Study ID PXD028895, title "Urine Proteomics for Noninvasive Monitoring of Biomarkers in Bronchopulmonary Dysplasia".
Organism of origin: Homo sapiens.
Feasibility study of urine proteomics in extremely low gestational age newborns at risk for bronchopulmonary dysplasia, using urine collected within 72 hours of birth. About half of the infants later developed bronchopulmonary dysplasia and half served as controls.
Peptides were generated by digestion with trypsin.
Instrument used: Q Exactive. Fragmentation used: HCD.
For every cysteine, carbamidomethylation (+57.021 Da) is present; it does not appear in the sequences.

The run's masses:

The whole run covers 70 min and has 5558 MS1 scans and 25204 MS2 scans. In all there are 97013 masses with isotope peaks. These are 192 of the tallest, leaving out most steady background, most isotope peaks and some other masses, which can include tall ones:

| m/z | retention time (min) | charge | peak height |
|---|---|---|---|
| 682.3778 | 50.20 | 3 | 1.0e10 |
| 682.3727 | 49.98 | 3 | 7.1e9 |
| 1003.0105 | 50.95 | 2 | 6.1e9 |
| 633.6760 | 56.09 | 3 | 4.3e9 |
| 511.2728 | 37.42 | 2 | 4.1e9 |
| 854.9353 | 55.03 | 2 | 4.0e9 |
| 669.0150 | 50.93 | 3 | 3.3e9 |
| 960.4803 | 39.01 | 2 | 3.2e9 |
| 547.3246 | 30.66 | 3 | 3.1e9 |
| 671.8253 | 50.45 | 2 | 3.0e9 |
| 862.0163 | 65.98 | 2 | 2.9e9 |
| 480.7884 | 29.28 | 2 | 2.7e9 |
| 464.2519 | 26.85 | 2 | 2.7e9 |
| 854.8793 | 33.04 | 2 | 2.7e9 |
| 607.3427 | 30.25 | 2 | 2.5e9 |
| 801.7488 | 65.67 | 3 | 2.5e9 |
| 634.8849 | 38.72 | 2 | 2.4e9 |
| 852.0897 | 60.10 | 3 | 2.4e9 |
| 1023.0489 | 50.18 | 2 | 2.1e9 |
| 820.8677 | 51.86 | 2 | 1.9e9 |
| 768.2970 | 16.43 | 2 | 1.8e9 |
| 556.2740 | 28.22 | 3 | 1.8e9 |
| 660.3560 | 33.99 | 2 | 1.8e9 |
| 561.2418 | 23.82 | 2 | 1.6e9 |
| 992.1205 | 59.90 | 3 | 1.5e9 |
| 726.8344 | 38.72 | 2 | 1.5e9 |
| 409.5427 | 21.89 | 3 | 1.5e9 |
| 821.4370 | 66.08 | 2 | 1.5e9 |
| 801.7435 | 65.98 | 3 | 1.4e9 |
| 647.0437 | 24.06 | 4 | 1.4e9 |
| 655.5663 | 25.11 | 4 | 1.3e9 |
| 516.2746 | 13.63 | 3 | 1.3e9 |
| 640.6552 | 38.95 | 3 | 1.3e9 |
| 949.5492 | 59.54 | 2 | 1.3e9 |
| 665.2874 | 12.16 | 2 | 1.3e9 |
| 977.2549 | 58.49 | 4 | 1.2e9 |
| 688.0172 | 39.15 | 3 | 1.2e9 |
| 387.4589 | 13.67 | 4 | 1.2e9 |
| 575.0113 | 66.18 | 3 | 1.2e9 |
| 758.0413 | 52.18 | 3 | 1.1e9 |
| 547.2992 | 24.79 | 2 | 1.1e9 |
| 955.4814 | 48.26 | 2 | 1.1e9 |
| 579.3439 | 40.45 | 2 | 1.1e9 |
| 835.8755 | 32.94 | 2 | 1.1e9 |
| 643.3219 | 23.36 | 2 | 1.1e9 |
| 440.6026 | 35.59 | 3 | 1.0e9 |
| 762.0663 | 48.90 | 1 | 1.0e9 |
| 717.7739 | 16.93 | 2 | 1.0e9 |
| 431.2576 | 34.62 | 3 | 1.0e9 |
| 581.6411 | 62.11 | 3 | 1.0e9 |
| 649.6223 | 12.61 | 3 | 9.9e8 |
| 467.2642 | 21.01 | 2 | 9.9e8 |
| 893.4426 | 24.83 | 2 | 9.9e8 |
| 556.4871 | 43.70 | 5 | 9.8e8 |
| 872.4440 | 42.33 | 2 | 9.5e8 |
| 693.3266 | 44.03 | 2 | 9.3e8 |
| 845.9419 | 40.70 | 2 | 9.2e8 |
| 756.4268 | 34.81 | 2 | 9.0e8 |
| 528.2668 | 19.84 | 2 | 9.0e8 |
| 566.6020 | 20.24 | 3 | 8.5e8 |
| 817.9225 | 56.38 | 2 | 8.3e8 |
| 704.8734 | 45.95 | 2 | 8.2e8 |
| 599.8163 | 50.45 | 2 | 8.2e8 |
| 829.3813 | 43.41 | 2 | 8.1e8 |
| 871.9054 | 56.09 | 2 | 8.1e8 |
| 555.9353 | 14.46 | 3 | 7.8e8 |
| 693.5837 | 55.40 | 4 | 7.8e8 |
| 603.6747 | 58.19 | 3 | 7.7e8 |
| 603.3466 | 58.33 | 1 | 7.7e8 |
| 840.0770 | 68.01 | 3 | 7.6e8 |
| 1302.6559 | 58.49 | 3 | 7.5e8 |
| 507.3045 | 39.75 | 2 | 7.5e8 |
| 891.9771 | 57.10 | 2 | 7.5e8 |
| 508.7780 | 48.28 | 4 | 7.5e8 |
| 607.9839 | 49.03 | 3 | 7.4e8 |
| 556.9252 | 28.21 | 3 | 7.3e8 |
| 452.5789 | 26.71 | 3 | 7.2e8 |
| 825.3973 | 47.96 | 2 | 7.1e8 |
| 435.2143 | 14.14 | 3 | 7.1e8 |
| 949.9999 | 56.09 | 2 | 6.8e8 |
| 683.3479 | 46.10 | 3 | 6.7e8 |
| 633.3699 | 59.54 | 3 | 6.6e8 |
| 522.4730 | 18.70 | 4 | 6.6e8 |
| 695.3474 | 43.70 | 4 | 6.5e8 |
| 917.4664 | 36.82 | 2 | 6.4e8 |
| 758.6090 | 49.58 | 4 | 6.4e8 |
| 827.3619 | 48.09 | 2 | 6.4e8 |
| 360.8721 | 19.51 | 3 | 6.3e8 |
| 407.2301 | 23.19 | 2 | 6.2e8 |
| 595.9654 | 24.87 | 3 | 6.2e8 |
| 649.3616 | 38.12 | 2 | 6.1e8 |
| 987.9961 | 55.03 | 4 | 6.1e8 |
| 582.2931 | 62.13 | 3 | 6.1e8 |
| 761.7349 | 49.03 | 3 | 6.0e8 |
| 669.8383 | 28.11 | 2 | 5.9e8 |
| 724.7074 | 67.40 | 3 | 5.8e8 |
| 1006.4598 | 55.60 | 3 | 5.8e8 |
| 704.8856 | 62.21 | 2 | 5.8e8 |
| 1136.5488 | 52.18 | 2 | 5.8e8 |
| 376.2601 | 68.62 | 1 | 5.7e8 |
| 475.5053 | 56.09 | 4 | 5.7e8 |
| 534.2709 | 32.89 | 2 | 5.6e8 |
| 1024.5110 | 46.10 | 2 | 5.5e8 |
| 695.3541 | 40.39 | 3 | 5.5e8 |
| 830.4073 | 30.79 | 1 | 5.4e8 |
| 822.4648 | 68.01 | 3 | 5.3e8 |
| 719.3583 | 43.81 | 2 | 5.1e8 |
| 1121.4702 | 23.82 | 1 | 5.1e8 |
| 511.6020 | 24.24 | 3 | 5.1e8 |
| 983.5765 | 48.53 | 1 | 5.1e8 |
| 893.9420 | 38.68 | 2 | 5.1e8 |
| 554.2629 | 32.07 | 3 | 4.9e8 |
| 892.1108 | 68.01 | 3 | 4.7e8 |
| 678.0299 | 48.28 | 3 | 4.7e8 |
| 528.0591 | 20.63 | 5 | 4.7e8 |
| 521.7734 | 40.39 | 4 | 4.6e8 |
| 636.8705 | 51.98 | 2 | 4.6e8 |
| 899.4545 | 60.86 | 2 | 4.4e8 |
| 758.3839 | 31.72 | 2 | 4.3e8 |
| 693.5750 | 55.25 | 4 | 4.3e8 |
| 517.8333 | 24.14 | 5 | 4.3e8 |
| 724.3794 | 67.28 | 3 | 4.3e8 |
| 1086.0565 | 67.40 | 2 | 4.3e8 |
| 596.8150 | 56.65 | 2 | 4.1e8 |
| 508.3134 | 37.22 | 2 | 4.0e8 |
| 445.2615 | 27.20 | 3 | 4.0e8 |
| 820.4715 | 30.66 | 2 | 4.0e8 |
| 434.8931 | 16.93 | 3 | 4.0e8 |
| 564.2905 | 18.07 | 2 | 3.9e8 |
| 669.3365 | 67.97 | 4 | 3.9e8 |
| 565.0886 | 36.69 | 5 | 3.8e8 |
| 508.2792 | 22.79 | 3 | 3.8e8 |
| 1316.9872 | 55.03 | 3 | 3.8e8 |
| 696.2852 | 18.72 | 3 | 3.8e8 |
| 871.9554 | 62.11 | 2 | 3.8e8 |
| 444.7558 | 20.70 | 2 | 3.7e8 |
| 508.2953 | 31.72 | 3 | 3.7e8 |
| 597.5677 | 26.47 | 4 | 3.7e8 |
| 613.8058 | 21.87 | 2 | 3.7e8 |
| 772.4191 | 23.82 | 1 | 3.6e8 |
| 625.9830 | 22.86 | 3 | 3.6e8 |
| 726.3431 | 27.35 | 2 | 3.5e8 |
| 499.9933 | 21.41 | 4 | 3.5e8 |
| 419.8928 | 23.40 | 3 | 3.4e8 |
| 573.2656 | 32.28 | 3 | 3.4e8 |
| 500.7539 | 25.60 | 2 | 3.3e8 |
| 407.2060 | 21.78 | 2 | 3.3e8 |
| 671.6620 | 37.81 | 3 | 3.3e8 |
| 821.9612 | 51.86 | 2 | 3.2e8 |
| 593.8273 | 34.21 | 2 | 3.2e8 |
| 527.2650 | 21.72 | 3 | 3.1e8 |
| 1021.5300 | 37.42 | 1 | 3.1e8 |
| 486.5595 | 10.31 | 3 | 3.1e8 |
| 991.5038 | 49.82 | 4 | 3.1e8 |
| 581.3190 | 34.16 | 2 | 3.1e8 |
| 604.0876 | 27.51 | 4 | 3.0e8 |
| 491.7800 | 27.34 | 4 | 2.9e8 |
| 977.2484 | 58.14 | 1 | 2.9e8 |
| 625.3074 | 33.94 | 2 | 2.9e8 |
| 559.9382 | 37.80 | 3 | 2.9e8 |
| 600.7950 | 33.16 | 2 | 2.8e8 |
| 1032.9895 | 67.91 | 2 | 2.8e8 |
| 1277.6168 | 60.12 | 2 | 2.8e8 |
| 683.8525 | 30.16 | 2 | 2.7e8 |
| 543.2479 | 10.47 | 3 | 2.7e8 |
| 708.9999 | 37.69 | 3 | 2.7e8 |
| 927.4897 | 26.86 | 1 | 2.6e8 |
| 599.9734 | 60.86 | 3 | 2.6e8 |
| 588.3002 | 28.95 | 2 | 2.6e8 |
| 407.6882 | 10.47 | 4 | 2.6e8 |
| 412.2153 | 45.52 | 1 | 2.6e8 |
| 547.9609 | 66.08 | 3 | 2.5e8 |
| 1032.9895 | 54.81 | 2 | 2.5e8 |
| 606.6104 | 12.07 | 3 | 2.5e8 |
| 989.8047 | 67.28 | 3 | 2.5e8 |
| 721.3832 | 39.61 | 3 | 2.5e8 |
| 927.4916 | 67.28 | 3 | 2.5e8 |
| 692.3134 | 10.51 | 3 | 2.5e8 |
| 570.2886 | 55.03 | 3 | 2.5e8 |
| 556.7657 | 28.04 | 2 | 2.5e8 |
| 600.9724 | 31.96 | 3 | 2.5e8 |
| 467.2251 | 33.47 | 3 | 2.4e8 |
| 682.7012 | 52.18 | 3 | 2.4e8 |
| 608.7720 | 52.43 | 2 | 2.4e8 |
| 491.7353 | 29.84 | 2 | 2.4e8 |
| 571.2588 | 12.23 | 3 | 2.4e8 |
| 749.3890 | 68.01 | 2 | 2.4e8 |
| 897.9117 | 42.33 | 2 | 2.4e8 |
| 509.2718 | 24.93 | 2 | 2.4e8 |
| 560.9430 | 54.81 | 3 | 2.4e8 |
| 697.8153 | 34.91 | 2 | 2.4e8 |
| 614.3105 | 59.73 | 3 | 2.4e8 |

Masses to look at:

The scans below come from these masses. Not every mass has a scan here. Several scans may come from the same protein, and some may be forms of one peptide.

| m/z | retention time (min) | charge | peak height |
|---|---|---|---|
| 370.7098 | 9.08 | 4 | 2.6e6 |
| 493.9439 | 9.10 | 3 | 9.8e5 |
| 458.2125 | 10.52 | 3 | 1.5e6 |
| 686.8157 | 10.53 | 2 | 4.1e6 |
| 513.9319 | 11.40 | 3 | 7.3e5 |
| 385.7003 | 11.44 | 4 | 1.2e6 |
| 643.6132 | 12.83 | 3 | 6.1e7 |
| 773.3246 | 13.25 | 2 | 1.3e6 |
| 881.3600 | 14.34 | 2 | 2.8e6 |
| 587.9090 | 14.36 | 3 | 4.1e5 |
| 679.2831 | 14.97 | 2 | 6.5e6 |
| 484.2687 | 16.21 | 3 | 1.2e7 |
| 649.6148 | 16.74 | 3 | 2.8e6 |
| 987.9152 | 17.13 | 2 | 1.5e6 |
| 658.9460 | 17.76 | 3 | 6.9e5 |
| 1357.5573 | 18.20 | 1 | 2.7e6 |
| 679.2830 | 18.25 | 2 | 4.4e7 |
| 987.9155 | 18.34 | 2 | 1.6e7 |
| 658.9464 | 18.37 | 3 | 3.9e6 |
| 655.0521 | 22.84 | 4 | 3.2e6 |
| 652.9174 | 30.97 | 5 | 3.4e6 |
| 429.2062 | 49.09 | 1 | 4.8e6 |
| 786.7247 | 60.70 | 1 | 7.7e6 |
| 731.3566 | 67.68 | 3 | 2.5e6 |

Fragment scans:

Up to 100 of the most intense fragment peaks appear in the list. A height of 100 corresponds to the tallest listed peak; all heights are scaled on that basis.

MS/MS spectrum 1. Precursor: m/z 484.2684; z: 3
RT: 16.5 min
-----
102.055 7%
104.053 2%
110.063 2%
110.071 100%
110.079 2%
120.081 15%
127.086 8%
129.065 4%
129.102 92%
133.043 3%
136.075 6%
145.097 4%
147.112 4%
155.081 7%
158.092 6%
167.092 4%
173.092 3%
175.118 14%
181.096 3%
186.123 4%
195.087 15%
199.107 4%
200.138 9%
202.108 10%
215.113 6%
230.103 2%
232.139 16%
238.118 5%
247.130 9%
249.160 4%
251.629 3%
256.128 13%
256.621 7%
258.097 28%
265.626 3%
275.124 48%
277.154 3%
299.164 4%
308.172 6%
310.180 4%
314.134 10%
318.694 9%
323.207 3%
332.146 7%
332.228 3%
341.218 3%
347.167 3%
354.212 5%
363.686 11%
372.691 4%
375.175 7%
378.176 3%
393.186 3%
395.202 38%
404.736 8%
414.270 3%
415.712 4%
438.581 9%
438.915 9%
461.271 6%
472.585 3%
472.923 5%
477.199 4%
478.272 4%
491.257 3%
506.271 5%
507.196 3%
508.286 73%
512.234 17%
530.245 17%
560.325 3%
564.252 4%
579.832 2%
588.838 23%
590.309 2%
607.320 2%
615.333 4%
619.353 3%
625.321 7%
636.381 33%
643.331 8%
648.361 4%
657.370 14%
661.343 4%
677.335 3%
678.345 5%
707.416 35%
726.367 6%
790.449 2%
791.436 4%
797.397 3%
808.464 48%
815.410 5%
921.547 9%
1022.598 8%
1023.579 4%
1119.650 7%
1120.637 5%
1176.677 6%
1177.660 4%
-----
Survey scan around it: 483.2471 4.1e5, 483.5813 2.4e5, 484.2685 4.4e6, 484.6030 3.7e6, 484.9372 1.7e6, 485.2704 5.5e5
Marked peaks: Imm-H at 110.071, GP-CO internal at 127.086, Imm-Y at 136.075, TA-CO internal at 145.097, GP internal at 155.081, y1-NH3 at 158.092, HG-CO internal at 167.092, TA internal at 173.092, y1 at 175.118, PT-H2O internal at 181.096, HG internal at 195.087, PT internal at 199.107, AK internal at 200.138, y2-NH3 at 215.113, y2 at 232.139, GPT-H2O internal at 238.118, a2 at 247.130, LY-CO internal at 249.160, GPT internal at 256.128, b5-H2O 2+ at 256.621, b5 2+ at 265.626, b2 at 275.124, LY internal at 277.154, y5-NH3 2+ at 310.180, b3-H2O at 314.134, y5 2+ at 318.694, b3 at 332.146, y6 2+ at 354.212, b7-H2O 2+ at 363.686, b7 2+ at 372.691, y3-NH3 at 378.176, HGPT internal at 393.186, y3 at 395.202, y7 2+ at 404.736, ITAK internal at 414.270, y12 3+ at 438.581, y12 3+ isotope at 438.915, y4-NH3 at 491.257, y4 at 508.286, b5-H2O at 512.234, b5 at 530.245, y10 2+ at 560.325, y11-H2O 2+ at 579.832, y11 2+ at 588.838, a6 at 615.333, y5-NH3 at 619.353, b6-H2O at 625.321, y5 at 636.381, b6 at 643.331, y12-H2O 2+ at 648.361, y12 2+ at 657.370, y6 at 707.416, b7-H2O at 726.367, y7-H2O at 790.449, y7-NH3 at 791.436, b8-H2O at 797.397, y7 at 808.464, b8 at 815.410, y8 at 921.547, y9 at 1022.598, y10 at 1119.650, y11 at 1176.677
Call: HHGPTITAKLYGR, firm, 99%
Protein: Protein AMBP (AMBP, P02760)

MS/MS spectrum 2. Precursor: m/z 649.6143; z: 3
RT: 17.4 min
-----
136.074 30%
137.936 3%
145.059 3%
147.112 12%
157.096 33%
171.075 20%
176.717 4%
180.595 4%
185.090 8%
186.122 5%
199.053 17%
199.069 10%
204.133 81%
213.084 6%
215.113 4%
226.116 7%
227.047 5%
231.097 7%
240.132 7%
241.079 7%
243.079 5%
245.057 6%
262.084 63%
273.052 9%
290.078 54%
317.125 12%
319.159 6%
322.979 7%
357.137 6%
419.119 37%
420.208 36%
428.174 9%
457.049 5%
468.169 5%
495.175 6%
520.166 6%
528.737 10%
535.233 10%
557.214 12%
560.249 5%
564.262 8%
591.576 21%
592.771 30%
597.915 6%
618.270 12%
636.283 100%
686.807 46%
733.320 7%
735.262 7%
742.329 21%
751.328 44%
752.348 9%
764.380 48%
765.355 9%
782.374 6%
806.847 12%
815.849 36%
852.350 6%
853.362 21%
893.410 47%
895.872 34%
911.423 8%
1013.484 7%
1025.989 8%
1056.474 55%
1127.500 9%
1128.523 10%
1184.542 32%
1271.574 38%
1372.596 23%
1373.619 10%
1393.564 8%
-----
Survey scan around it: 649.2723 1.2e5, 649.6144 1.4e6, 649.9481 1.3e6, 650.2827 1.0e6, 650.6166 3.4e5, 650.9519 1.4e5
Marked peaks: Imm-Y at 136.074, SG internal at 145.059, y1 at 147.112, b2 at 157.096, y2-H2O at 186.122, y2 at 204.133, ET-H2O internal at 213.084, ET internal at 231.097, CE-CO internal at 262.084, CE internal at 290.078, b3 at 317.125, y3 at 319.159, CEE internal at 419.119, y4 at 420.208, CEET internal at 520.166, y9 2+ at 528.737, y5 at 535.233, y10 2+ at 564.262, y11 2+ at 592.771, y6-H2O at 618.270, y6 at 636.283, y13 2+ at 686.807, y14-H2O 2+ at 742.329, y14 2+ at 751.328, y7 at 764.380, y15-H2O 2+ at 806.847, y15 2+ at 815.849, y8 at 893.410, y16 2+ at 895.872, y9 at 1056.474, y10 at 1127.500, y11 at 1184.542, y12 at 1271.574, y13 at 1372.596
Call: GVCEETSGAYEKTDTDGK, firm, 99%
Protein: Protein AMBP (AMBP, P02760)

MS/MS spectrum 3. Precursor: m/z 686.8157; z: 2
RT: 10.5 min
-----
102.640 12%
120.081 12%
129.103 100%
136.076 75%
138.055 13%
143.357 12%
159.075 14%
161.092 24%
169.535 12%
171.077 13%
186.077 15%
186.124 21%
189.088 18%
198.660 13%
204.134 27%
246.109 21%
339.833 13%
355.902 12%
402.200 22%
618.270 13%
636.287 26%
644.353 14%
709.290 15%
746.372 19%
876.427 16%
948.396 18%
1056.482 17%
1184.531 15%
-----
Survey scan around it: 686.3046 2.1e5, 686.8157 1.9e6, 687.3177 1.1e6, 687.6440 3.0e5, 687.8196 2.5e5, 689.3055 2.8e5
Compared with scan 2, the neutral mass is about 574.20 Da lighter. The peaks in common include that scan's y2, y6, y9 and y11.
Marked peaks: y1-H2O at 129.103, Imm-Y at 136.076, a2 at 161.092, b2-H2O at 171.077, y2-H2O at 186.124, b2 at 189.088, y2 at 204.134, b3 at 246.109, y4-H2O at 402.200, y6-H2O at 618.270, y6 at 636.287, y7-H2O at 746.372, y9 at 1056.482, y11 at 1184.531
Call: TSGAYEKTDTDGK, good, 85%
Protein: Protein AMBP (AMBP, P02760)

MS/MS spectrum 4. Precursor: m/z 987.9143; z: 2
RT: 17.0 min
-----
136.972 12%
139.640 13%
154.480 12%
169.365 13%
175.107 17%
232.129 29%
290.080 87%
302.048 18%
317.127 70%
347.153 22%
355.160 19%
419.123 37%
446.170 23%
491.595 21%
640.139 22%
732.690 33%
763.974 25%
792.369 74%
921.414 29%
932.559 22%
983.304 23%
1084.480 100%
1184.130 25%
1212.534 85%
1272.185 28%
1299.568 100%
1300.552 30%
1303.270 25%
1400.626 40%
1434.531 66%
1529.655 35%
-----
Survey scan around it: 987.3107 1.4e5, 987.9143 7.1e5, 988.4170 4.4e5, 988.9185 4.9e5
Marked peaks: none
Call: unknown

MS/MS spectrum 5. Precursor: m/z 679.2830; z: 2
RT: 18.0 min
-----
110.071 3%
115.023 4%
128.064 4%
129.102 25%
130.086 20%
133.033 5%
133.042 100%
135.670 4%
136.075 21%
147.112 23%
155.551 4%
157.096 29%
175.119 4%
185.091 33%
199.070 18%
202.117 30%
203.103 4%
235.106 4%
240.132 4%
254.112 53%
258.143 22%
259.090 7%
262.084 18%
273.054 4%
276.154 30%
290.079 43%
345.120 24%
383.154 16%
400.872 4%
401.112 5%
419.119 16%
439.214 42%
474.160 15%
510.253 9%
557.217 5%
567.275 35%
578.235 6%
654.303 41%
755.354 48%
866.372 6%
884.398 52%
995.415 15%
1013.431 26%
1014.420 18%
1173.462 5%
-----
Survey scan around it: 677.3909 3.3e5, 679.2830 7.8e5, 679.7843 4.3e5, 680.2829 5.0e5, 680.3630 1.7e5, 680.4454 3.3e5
Marked peaks: y1-H2O at 129.102, y1-NH3 at 130.086, Imm-C(cam) at 133.042, Imm-Y at 136.075, y1 at 147.112, a2 at 157.096, b2 at 185.091, AY internal at 235.106, y2-H2O at 258.143, EE internal at 259.090, CE-CO internal at 262.084, y2 at 276.154, CE internal at 290.079, b3 at 345.120, CEE-H2O internal at 401.112, CEE internal at 419.119, y3 at 439.214, b4 at 474.160, y4 at 510.253, y5 at 567.275, y10-H2O 2+ at 578.235, y6 at 654.303, y7 at 755.354, y8-H2O at 866.372, y8 at 884.398, y9-H2O at 995.415, y9 at 1013.431, y10 at 1173.462
Call: [Formyl]-GVCEETSGAYEK, good, 90%
Protein: Protein AMBP (AMBP, P02760)

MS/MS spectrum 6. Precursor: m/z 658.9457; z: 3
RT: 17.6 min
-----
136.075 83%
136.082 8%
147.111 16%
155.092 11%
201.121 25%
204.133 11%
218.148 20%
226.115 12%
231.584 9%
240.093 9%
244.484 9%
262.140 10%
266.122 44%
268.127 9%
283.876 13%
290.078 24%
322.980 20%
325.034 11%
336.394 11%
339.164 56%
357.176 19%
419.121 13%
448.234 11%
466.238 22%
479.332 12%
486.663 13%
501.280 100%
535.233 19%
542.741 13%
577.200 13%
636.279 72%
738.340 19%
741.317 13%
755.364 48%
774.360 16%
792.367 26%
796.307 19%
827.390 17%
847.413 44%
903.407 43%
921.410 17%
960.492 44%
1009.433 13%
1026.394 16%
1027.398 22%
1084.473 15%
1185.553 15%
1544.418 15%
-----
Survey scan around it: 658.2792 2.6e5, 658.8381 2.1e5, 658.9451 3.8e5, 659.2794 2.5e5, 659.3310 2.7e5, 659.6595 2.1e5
Marked peaks: Imm-Y at 136.075, y1 at 147.111, y2 at 204.133, CEE internal at 419.121, y5 at 535.233, y9 2+ at 542.741, y6 at 636.279, y7-H2O at 774.360, y7 at 792.367, y8-H2O at 903.407, y8 at 921.410, y9 at 1084.473
Call: GVCEETSGAYEK[Formyl]TDTDGK, tentative, 40%
Protein: Protein AMBP (AMBP, P02760), if the peptide is right

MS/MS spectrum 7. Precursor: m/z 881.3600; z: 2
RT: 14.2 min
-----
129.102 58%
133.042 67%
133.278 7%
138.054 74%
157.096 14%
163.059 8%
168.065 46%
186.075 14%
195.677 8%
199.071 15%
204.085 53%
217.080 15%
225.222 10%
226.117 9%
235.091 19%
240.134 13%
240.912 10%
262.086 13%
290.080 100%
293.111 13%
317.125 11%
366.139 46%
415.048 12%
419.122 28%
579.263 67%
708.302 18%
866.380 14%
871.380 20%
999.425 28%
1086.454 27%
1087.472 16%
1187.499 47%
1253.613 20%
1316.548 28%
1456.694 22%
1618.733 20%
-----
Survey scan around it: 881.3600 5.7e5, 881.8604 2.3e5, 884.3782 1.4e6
Compared with scan 2, the neutral mass is about 185.12 Da lighter. Recurring here: that scan's b2 and b3. Shifted by that mass: that scan's y4 to 235.091 (y2 here), y7 to 579.263 (y5 here), y8 to 708.302 (y6 here), y11 to 999.425 (y9 here), y12 to 1086.454 (y10 here).
Marked peaks: a2 at 129.102, Imm-C(cam) at 133.042, b2 at 157.096, y2-H2O at 217.080, y2 at 235.091, b3 at 317.125, CEE internal at 419.122, y5 at 579.263, y6 at 708.302, y9 at 999.425, y10 at 1086.454, y11 at 1187.499, y12 at 1316.548
Call: GVCEETSGAYEKTDTD, firm, 99%
Protein: Protein AMBP (AMBP, P02760)

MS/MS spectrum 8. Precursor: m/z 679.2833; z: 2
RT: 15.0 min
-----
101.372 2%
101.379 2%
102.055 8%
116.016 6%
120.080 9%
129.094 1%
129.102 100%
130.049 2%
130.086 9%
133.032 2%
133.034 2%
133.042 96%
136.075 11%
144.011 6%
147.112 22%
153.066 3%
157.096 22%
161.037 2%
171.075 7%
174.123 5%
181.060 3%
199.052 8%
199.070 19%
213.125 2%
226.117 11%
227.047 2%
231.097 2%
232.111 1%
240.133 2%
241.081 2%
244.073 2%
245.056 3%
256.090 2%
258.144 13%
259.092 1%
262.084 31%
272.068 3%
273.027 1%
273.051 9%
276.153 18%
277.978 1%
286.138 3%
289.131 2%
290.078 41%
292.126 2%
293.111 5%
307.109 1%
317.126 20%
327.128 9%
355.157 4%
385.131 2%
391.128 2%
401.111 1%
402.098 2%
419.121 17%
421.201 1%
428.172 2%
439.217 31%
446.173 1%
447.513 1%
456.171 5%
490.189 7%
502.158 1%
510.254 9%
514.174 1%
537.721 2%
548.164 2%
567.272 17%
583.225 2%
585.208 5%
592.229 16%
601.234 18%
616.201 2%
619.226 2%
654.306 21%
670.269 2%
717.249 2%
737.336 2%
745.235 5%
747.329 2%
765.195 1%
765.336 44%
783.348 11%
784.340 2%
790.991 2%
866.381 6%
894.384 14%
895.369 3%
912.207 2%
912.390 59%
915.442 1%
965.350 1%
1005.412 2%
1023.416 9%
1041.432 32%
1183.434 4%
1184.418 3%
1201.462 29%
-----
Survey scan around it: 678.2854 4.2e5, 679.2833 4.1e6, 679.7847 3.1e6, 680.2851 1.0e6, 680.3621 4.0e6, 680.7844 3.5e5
The same precursor as scan 5, but 3 min earlier. A modification may sit on another residue here, which would move the fragments between the two sites. Recurring here: that scan's y1, y2, y3, y4, y5 and y6.
Marked peaks: Imm-E at 102.055, a2 at 129.102, y1-NH3 at 130.086, Imm-C(cam) at 133.042, Imm-Y at 136.075, y1 at 147.112, b2 at 157.096, EE-CO internal at 231.097, EE-H2O internal at 241.081, y2-H2O at 258.144, EE internal at 259.092, CE-CO internal at 262.084, CE-H2O internal at 272.068, y2 at 276.153, a3 at 289.131, CE internal at 290.078, GAY internal at 292.126, YE internal at 293.111, b3 at 317.126, CEE-H2O internal at 401.111, CEE internal at 419.121, y3-H2O at 421.201, y3 at 439.217, y4 at 510.254, CEET[Formyl] internal at 548.164, y5 at 567.272, y10-H2O 2+ at 592.229, y10 2+ at 601.234, y6 at 654.306, precursor-H2O 2+ at 670.269, y7-H2O at 765.336, y7 at 783.348, y8-H2O at 894.384, y8-NH3 at 895.369, y8 at 912.390, y9-H2O at 1023.416, y9 at 1041.432, y10 at 1201.462
Call: GVCEET[Formyl]SGAYEK, good, 90%
Protein: Protein AMBP (AMBP, P02760)

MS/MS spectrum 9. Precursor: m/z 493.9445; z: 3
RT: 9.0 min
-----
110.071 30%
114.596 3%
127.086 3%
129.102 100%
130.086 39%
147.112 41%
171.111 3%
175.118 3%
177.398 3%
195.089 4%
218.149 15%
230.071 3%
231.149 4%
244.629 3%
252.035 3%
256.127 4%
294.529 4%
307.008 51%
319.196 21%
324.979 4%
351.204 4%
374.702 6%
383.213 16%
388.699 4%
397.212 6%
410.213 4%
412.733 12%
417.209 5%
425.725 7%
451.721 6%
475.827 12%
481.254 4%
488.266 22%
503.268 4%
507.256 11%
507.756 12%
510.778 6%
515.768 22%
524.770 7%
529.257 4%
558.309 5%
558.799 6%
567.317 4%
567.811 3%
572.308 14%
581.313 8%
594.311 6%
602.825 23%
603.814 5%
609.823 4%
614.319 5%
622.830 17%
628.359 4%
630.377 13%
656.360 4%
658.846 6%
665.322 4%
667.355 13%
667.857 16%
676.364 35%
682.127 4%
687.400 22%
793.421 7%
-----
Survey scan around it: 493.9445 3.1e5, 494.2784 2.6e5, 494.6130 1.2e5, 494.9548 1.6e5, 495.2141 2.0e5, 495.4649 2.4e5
Marked peaks: Imm-H at 110.071, y1-H2O at 129.102, y1-NH3 at 130.086, y1 at 147.112, HG internal at 195.089, y2 at 218.149, GPT internal at 256.127, y3 at 319.196, b6-NH3 2+ at 388.699, b6 2+ at 397.212, y8 2+ at 412.733, b7-NH3 2+ at 417.209, b7 2+ at 425.725, precursor-NH3 3+ at 488.266, b9-H2O 2+ at 515.768, b9 2+ at 524.770, b10-H2O 2+ at 572.308, b10 2+ at 581.313, y11-NH3 2+ at 594.311, y11 2+ at 602.825, b11-H2O 2+ at 622.830, y6 at 630.377, b5 at 656.360, b12-NH3 2+ at 658.846, b12 2+ at 667.355, y12-NH3 2+ at 667.857, y12 2+ at 676.364, y7 at 687.400, b6 at 793.421
Call: KFSRHHGPTITAK, firm, 99%
Protein: Protein AMBP (AMBP, P02760)

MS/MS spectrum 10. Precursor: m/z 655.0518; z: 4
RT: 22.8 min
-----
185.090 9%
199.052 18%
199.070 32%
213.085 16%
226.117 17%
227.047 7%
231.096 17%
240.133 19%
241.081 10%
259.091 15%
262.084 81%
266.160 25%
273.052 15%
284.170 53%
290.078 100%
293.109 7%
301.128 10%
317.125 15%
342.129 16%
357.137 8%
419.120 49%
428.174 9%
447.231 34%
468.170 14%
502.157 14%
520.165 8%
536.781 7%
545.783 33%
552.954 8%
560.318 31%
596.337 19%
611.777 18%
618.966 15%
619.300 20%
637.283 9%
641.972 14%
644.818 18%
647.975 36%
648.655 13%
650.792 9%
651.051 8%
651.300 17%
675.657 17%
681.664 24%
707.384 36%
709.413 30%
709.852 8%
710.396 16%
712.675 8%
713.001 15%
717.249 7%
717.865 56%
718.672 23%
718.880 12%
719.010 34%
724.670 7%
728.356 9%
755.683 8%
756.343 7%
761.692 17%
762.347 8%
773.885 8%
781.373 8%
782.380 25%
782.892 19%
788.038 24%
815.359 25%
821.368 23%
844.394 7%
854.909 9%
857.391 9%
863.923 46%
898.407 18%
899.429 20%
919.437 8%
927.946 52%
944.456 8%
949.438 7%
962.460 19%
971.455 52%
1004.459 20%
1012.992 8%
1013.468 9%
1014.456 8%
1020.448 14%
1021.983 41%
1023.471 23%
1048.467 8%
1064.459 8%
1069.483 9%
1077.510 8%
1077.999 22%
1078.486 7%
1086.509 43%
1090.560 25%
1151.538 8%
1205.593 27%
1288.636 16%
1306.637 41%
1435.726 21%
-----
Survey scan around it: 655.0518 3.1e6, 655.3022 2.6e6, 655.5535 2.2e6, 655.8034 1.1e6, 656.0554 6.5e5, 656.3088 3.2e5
Relative to scan 2, this peptide measures about 670.36 Da heavier. The peaks in common include that scan's b3. Moved by the same mass, divided by the ion's charge: scan 2's y4 to 1090.560 (y9 here), y5 to 1205.593 (y10 here), y6 to 1306.637 (y11 here), y9 2+ to 863.923 (y14 2+ here), y10 2+ to 899.429 (y15 2+ here).
Marked peaks: TD[Dehydrated] internal at 199.070, ET-H2O internal at 213.085, ET internal at 231.096, EE-H2O internal at 241.081, EE internal at 259.091, CE-CO internal at 262.084, y2-H2O at 266.160, y2 at 284.170, CE internal at 290.078, YE internal at 293.109, YH internal at 301.128, b3 at 317.125, CEE internal at 419.120, y3 at 447.231, CEET internal at 520.165, y9-H2O 2+ at 536.781, y9 2+ at 545.783, y4 at 560.318, y16 3+ at 618.966, y16 3+ isotope at 619.300, y11-H2O 2+ at 644.818, y17 3+ at 647.975, precursor-NH3 4+ at 650.792, y18 3+ at 681.664, y5 at 707.384, y12 2+ at 717.865, y19 3+ at 724.670, y13-NH3 2+ at 773.885, y13 2+ at 782.380, y14-H2O 2+ at 854.909, y14 2+ at 863.923, y15 2+ at 899.429, y16-NH3 2+ at 919.437, y16 2+ at 927.946, y17-H2O 2+ at 962.460, y17 2+ at 971.455, y18-H2O 2+ at 1012.992, y18-NH3 2+ at 1013.468, b19-H2O 2+ at 1020.448, y18 2+ at 1021.983, y19-H2O 2+ at 1077.510, y19-NH3 2+ at 1077.999, y19 2+ at 1086.509, y9 at 1090.560, y10 at 1205.593, y11-H2O at 1288.636, y11 at 1306.637
Call: GVCEETSGAYEKTDTD[Dehydrated]GKFLYHK, fair, 65%; GVCEETSGAYEKTDT[Dehydrated]DGKFLYHK, speculative, 20%
Too few site-determining ions to place the modification firmly.
Protein: Protein AMBP (AMBP, P02760)

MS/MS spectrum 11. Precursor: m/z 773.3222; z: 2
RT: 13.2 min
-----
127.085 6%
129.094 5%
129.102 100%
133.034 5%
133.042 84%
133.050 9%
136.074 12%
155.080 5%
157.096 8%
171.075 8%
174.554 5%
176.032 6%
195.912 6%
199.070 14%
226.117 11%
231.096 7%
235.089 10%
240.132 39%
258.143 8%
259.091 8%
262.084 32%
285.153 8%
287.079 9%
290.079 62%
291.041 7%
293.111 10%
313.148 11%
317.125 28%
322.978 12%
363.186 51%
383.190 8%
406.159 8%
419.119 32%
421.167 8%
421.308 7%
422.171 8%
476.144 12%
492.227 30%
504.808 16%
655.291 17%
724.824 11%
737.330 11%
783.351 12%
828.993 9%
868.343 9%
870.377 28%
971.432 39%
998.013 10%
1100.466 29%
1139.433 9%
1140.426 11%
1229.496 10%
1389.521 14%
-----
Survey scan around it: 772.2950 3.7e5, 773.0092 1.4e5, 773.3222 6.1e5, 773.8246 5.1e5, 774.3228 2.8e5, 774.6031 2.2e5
Against scan 7, this peptide measures about 216.08 Da lighter. The peaks in common include scan 7's b2, b3 and y2. Shifted by that mass: that scan's y5 to 363.186 (y3 here), y6 to 492.227 (y4 here), y9 to 783.351 (y7 here), y10 to 870.377 (y8 here), y11 to 971.432 (y9 here).
Marked peaks: a2 at 129.102, Imm-C(cam) at 133.042, Imm-Y at 136.074, b2 at 157.096, ET internal at 231.096, y2 at 235.089, EK-H2O internal at 240.132, EK internal at 258.143, EE internal at 259.091, CE-CO internal at 262.084, CE internal at 290.079, YE internal at 293.111, b3 at 317.125, y3 at 363.186, CEE internal at 419.119, GAYE internal at 421.167, y4 at 492.227, y5 at 655.291, y7 at 783.351, y8 at 870.377, y9 at 971.432, y10 at 1100.466, y11 at 1229.496, y12 at 1389.521
Call: GVCEETSGAYEKTD, firm, 99%
Protein: Protein AMBP (AMBP, P02760)

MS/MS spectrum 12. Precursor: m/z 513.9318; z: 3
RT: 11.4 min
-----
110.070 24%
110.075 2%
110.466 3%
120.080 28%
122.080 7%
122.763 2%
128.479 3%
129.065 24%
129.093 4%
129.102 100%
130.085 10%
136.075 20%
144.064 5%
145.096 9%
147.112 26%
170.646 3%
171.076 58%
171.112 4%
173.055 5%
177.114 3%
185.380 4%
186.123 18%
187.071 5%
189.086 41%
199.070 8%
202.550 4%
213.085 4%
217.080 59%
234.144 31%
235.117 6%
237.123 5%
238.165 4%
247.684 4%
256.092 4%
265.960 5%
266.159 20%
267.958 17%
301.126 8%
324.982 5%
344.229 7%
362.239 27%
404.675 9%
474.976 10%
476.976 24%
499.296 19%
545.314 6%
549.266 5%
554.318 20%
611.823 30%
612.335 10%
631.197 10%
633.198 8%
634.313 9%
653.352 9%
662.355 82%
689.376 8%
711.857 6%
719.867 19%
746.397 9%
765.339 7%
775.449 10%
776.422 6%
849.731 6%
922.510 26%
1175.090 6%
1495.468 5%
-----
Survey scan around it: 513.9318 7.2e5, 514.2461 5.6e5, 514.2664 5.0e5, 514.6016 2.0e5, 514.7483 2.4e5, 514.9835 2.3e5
Marked peaks: Imm-H at 110.070, Imm-F at 120.080, y1-H2O at 129.102, y1-NH3 at 130.085, Imm-Y at 136.075, y1 at 147.112, DG internal at 173.055, GK internal at 186.123, a2 at 189.086, b2-H2O at 199.070, b2 at 217.080, y2 at 234.144, HK-CO internal at 238.165, HK internal at 266.159, b6-NH3 2+ at 301.126, y3-H2O at 344.229, y3 at 362.239, y4 at 499.296, y9-H2O 2+ at 545.314, y9 2+ at 554.318, y10 2+ at 611.823, y11-H2O 2+ at 653.352, y5 at 662.355, y12 2+ at 719.867, b7 at 765.339, y6 at 775.449, y7 at 922.510
Call: TDTDGKFLYHKSK, firm, 99%
Protein: Protein AMBP (AMBP, P02760)

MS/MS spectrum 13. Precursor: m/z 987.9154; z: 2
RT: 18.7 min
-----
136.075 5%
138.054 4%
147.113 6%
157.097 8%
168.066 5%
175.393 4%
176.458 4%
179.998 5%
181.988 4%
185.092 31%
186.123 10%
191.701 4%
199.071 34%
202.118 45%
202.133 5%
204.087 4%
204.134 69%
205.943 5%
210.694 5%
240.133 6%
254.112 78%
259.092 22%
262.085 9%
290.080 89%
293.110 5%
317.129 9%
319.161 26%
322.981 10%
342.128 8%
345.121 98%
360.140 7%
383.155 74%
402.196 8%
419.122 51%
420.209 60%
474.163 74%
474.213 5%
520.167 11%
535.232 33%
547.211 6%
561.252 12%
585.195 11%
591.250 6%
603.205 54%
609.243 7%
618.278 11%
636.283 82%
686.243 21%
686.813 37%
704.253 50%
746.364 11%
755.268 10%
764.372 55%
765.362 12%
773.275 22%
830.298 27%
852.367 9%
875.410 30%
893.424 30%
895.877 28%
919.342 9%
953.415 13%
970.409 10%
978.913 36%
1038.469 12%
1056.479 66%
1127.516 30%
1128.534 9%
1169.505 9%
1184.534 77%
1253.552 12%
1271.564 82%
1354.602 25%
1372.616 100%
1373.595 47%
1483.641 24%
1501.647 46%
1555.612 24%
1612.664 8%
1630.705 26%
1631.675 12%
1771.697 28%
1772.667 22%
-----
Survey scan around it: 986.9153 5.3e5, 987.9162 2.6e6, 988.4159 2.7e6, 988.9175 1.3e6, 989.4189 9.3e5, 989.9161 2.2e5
Compared with scan 2, the neutral mass is about 28.00 Da heavier. Shared peaks include that scan's y8, y9, y10, y11, y12, y13, y13 2+ and y16 2+. Moved by the same mass: that scan's b2 to 185.092, b3 to 345.121.
Marked peaks: Imm-Y at 136.075, y1 at 147.113, a2 at 157.097, b2 at 185.092, y2-H2O at 186.123, y2 at 204.134, EE internal at 259.092, CE-CO internal at 262.085, CE internal at 290.080, YE internal at 293.110, a3 at 317.129, y3 at 319.161, EET-H2O internal at 342.128, b3 at 345.121, EET internal at 360.140, y4-H2O at 402.196, CEE internal at 419.122, y4 at 420.209, b4 at 474.163, CEET internal at 520.167, y5 at 535.232, b5-H2O at 585.195, b5 at 603.205, y6-H2O at 618.278, y6 at 636.283, b6-H2O at 686.243, y13 2+ at 686.813, b6 at 704.253, y7-H2O at 746.364, y7 at 764.372, b7-H2O at 773.275, b8-H2O at 830.298, y8-H2O at 875.410, y8 at 893.424, y16 2+ at 895.877, b9 at 919.342, precursor-H2O 2+ at 978.913, y9-H2O at 1038.469, y9 at 1056.479, y10 at 1127.516, y11 at 1184.534, y12-H2O at 1253.552, y12 at 1271.564, y13-H2O at 1354.602, y13 at 1372.616, y14-H2O at 1483.641, y14 at 1501.647, b14 at 1555.612, y15 at 1630.705, b16 at 1771.697
Call: [Formyl]-GVCEETSGAYEKTDTDGK, good, 90%
Protein: Protein AMBP (AMBP, P02760)

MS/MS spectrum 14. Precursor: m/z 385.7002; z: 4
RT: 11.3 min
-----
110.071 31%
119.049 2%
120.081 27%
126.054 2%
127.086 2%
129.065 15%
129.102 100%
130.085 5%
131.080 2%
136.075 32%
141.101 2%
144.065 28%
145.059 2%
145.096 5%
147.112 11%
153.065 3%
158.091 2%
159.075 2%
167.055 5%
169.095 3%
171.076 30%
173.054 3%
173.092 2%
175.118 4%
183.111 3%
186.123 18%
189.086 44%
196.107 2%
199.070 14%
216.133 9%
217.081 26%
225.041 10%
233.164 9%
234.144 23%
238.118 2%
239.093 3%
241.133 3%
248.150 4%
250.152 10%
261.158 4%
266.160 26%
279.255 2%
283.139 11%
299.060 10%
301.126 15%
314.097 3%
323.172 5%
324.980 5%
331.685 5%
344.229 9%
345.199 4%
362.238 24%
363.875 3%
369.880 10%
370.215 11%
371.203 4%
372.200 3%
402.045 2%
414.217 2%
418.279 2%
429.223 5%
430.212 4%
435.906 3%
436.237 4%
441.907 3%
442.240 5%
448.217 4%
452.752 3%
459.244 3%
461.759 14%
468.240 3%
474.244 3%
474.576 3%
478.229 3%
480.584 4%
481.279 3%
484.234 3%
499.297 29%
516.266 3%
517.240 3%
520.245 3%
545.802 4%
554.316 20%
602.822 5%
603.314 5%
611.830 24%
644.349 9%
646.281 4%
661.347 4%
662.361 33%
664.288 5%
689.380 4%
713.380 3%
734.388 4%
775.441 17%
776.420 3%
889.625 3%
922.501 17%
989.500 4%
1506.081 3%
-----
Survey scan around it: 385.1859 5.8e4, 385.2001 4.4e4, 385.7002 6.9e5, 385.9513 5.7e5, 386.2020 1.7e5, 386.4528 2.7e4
Same neutral mass as scan 12, at another charge and at about the same time. Shared peaks include that scan's y1, y2, y3, y4, y5, y6, y9 2+ and y10 2+.
Marked peaks: Imm-H at 110.071, Imm-F at 120.081, y1-H2O at 129.102, y1-NH3 at 130.085, Imm-Y at 136.075, DG-CO internal at 145.059, y1 at 147.112, DG internal at 173.054, GK internal at 186.123, a2 at 189.086, b2-H2O at 199.070, y2-H2O at 216.133, b2 at 217.081, FL-CO internal at 233.164, y2 at 234.144, y4 2+ at 250.152, FL internal at 261.158, HK internal at 266.160, b6-NH3 2+ at 301.126, y5-NH3 2+ at 323.172, y5 2+ at 331.685, y3-H2O at 344.229, y3 at 362.238, y9 3+ at 369.880, y9 3+ isotope at 370.215, YHK internal at 429.223, y11 3+ at 441.907, y11 3+ isotope at 442.240, DGKF internal at 448.217, y7-H2O 2+ at 452.752, y7 2+ at 461.759, y4 at 499.297, y9-NH3 2+ at 545.802, y9 2+ at 554.316, y10-H2O 2+ at 602.822, y10-NH3 2+ at 603.314, y10 2+ at 611.830, y5-H2O at 644.349, y5 at 662.361, y6 at 775.441
Call: TDTDGKFLYHKSK, firm, 99%
Protein: Protein AMBP (AMBP, P02760)

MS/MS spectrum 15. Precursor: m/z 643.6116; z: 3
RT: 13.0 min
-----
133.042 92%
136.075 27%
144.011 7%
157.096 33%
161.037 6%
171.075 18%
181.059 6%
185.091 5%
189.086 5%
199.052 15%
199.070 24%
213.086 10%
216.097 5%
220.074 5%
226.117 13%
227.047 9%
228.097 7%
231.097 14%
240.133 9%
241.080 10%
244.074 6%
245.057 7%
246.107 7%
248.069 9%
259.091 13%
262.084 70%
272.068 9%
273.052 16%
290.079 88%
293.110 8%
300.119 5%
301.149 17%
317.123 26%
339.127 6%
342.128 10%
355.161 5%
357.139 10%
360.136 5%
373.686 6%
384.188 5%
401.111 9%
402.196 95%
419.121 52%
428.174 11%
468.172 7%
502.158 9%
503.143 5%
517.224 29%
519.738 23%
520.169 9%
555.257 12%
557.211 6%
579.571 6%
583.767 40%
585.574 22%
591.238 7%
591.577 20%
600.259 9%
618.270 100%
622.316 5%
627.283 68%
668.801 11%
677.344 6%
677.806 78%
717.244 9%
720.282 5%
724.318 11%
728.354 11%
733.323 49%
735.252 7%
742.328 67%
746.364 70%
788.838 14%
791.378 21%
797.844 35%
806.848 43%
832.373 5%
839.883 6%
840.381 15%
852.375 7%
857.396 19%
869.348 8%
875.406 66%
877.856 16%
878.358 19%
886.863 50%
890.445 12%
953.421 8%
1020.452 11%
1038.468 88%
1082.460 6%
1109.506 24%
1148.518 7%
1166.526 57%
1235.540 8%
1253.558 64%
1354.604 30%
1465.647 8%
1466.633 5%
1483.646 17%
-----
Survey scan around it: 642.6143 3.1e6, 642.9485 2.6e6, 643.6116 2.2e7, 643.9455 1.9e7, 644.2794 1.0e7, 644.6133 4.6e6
Relative to scan 2, the neutral mass is about 18.01 Da lighter. The peaks in common include scan 2's b2 and b3. Shifted by that mass: scan 2's y3 to 301.149, y4 to 402.196, y5 to 517.224, y6 to 618.270, y7 to 746.364.
Marked peaks: Imm-C(cam) at 133.042, Imm-Y at 136.075, b2 at 157.096, TD[Dehydrated]-CO internal at 171.075, TD[Dehydrated]-H2O internal at 181.059, TS internal at 189.086, TD[Dehydrated] internal at 199.070, ET-H2O internal at 213.086, SGA internal at 216.097, TSG-H2O internal at 228.097, ET internal at 231.097, EE-H2O internal at 241.080, TSG internal at 246.107, EE internal at 259.091, CE-CO internal at 262.084, CE-H2O internal at 272.068, CE internal at 290.079, YE internal at 293.110, y3 at 301.149, b3 at 317.123, EET-H2O internal at 342.128, EET internal at 360.136, y7 2+ at 373.686, y4-H2O at 384.188, CEE-H2O internal at 401.111, y4 at 402.196, CEE internal at 419.121, y5 at 517.224, y9 2+ at 519.738, CEET internal at 520.169, y10 2+ at 555.257, y11 2+ at 583.767, y16 3+ at 591.577, y6-H2O at 600.259, y6 at 618.270, y12 2+ at 627.283, y13-H2O 2+ at 668.801, y13 2+ at 677.806, y7-H2O at 728.354, y14-H2O 2+ at 733.323, y14 2+ at 742.328, y7 at 746.364, y15-H2O 2+ at 797.844, y15 2+ at 806.848, y8-H2O at 857.396, y8 at 875.406, y16-H2O 2+ at 877.856, y16-NH3 2+ at 878.358, y16 2+ at 886.863, y9-H2O at 1020.452, y9 at 1038.468, y10 at 1109.506, y11-H2O at 1148.518, y11 at 1166.526, y12-H2O at 1235.540, y12 at 1253.558, y13 at 1354.604, y14-H2O at 1465.647, y14-NH3 at 1466.633, y14 at 1483.646
Call: GVCEETSGAYEKTDTD[Dehydrated]GK, fair, 80%; GVCEETSGAYEKTDT[Dehydrated]DGK, speculative, 5%
Too few site-determining ions to place the modification firmly.
Protein: Protein AMBP (AMBP, P02760)

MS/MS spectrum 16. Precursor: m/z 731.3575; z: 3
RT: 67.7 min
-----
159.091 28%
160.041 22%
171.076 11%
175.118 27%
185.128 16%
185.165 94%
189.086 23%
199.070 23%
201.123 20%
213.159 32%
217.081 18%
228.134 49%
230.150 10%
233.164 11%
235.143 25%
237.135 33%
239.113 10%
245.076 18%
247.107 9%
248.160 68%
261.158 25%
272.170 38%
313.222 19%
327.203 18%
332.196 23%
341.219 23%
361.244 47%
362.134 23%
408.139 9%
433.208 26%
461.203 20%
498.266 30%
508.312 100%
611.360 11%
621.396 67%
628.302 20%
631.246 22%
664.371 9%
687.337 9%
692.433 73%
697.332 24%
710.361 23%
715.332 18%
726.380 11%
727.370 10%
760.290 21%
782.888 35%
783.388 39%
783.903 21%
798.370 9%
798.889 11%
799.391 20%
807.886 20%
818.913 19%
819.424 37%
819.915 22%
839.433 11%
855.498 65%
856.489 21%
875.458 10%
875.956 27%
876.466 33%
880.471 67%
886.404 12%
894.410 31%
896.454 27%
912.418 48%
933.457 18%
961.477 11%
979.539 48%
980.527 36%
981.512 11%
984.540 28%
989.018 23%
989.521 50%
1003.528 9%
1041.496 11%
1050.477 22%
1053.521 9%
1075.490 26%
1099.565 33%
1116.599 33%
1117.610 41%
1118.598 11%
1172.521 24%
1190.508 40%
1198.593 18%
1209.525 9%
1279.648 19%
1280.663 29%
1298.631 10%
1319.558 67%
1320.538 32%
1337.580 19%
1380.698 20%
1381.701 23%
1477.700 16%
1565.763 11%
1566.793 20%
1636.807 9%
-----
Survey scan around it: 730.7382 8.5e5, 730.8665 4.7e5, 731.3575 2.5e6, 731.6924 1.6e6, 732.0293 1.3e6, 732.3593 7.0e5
Marked peaks: a2 at 189.086, b2-H2O at 199.070, b2 at 217.081, y2-H2O at 230.150, y2 at 248.160, AIF internal at 332.196, y3 at 361.244, b3-H2O at 362.134, YDE internal at 408.139, b4-H2O at 461.203, y4 at 508.312, y5 at 621.396, y6 at 692.433, b6-H2O at 697.332, b6 at 715.332, b7-H2O at 798.370, y13-H2O 2+ at 798.889, y13-H2O 2+ isotope at 799.391, y13 2+ at 807.886, y7 at 855.498, b8-H2O at 912.418, y8 at 984.540, b9-H2O at 1075.490, y9 at 1099.565, b10-H2O at 1190.508, b11-H2O at 1319.558, b11-NH3 at 1320.538
Call: ESYVVHTNYDEYAIFLTK, firm, 99%
Protein: Protein AMBP (AMBP, P02760)

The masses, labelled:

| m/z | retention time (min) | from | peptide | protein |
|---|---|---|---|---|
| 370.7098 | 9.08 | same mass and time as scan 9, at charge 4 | KFSRHHGPTITAK | AMBP |
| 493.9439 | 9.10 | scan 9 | KFSRHHGPTITAK | AMBP |
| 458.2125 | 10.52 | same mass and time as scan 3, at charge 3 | TSGAYEKTDTDGK | AMBP |
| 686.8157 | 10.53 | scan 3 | TSGAYEKTDTDGK | AMBP |
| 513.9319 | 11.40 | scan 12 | TDTDGKFLYHKSK | AMBP |
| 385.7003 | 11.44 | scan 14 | TDTDGKFLYHKSK | AMBP |
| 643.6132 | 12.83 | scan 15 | GVCEETSGAYEKTDTD[Dehydrated]GK (site uncertain) | AMBP |
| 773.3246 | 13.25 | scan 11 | GVCEETSGAYEKTD | AMBP |
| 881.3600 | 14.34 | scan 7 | GVCEETSGAYEKTDTD | AMBP |
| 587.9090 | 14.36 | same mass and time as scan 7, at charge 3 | GVCEETSGAYEKTDTD | AMBP |
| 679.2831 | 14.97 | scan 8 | GVCEET[Formyl]SGAYEK | AMBP |
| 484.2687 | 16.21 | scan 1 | HHGPTITAKLYGR | AMBP |
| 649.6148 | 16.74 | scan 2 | GVCEETSGAYEKTDTDGK | AMBP |
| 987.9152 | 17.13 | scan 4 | not assigned | - |
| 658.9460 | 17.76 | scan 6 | GVCEETSGAYEK[Formyl]TDTDGK (only a guess) | AMBP, if the peptide is right |
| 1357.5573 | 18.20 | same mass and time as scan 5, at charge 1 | [Formyl]-GVCEETSGAYEK | AMBP |
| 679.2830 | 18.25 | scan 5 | [Formyl]-GVCEETSGAYEK | AMBP |
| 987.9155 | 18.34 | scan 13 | [Formyl]-GVCEETSGAYEKTDTDGK | AMBP |
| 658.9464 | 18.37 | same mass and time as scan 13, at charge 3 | [Formyl]-GVCEETSGAYEKTDTDGK | AMBP |
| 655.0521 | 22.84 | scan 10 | GVCEETSGAYEKTDTD[Dehydrated]GKFLYHK (site uncertain) | AMBP |
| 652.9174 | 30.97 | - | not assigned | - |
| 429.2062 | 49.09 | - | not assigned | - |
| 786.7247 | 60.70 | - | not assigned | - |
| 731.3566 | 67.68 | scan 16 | ESYVVHTNYDEYAIFLTK | AMBP |

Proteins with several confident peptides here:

- Scans 1, 2, 3, 5, 7, 8, 9, 10, 11, 12, 13, 14, 15 and 16: 10 peptides of Protein AMBP (AMBP, P02760). These scans cover residues 89-113 and 119-153 of its 352 residues. Scan 6 may belong here too.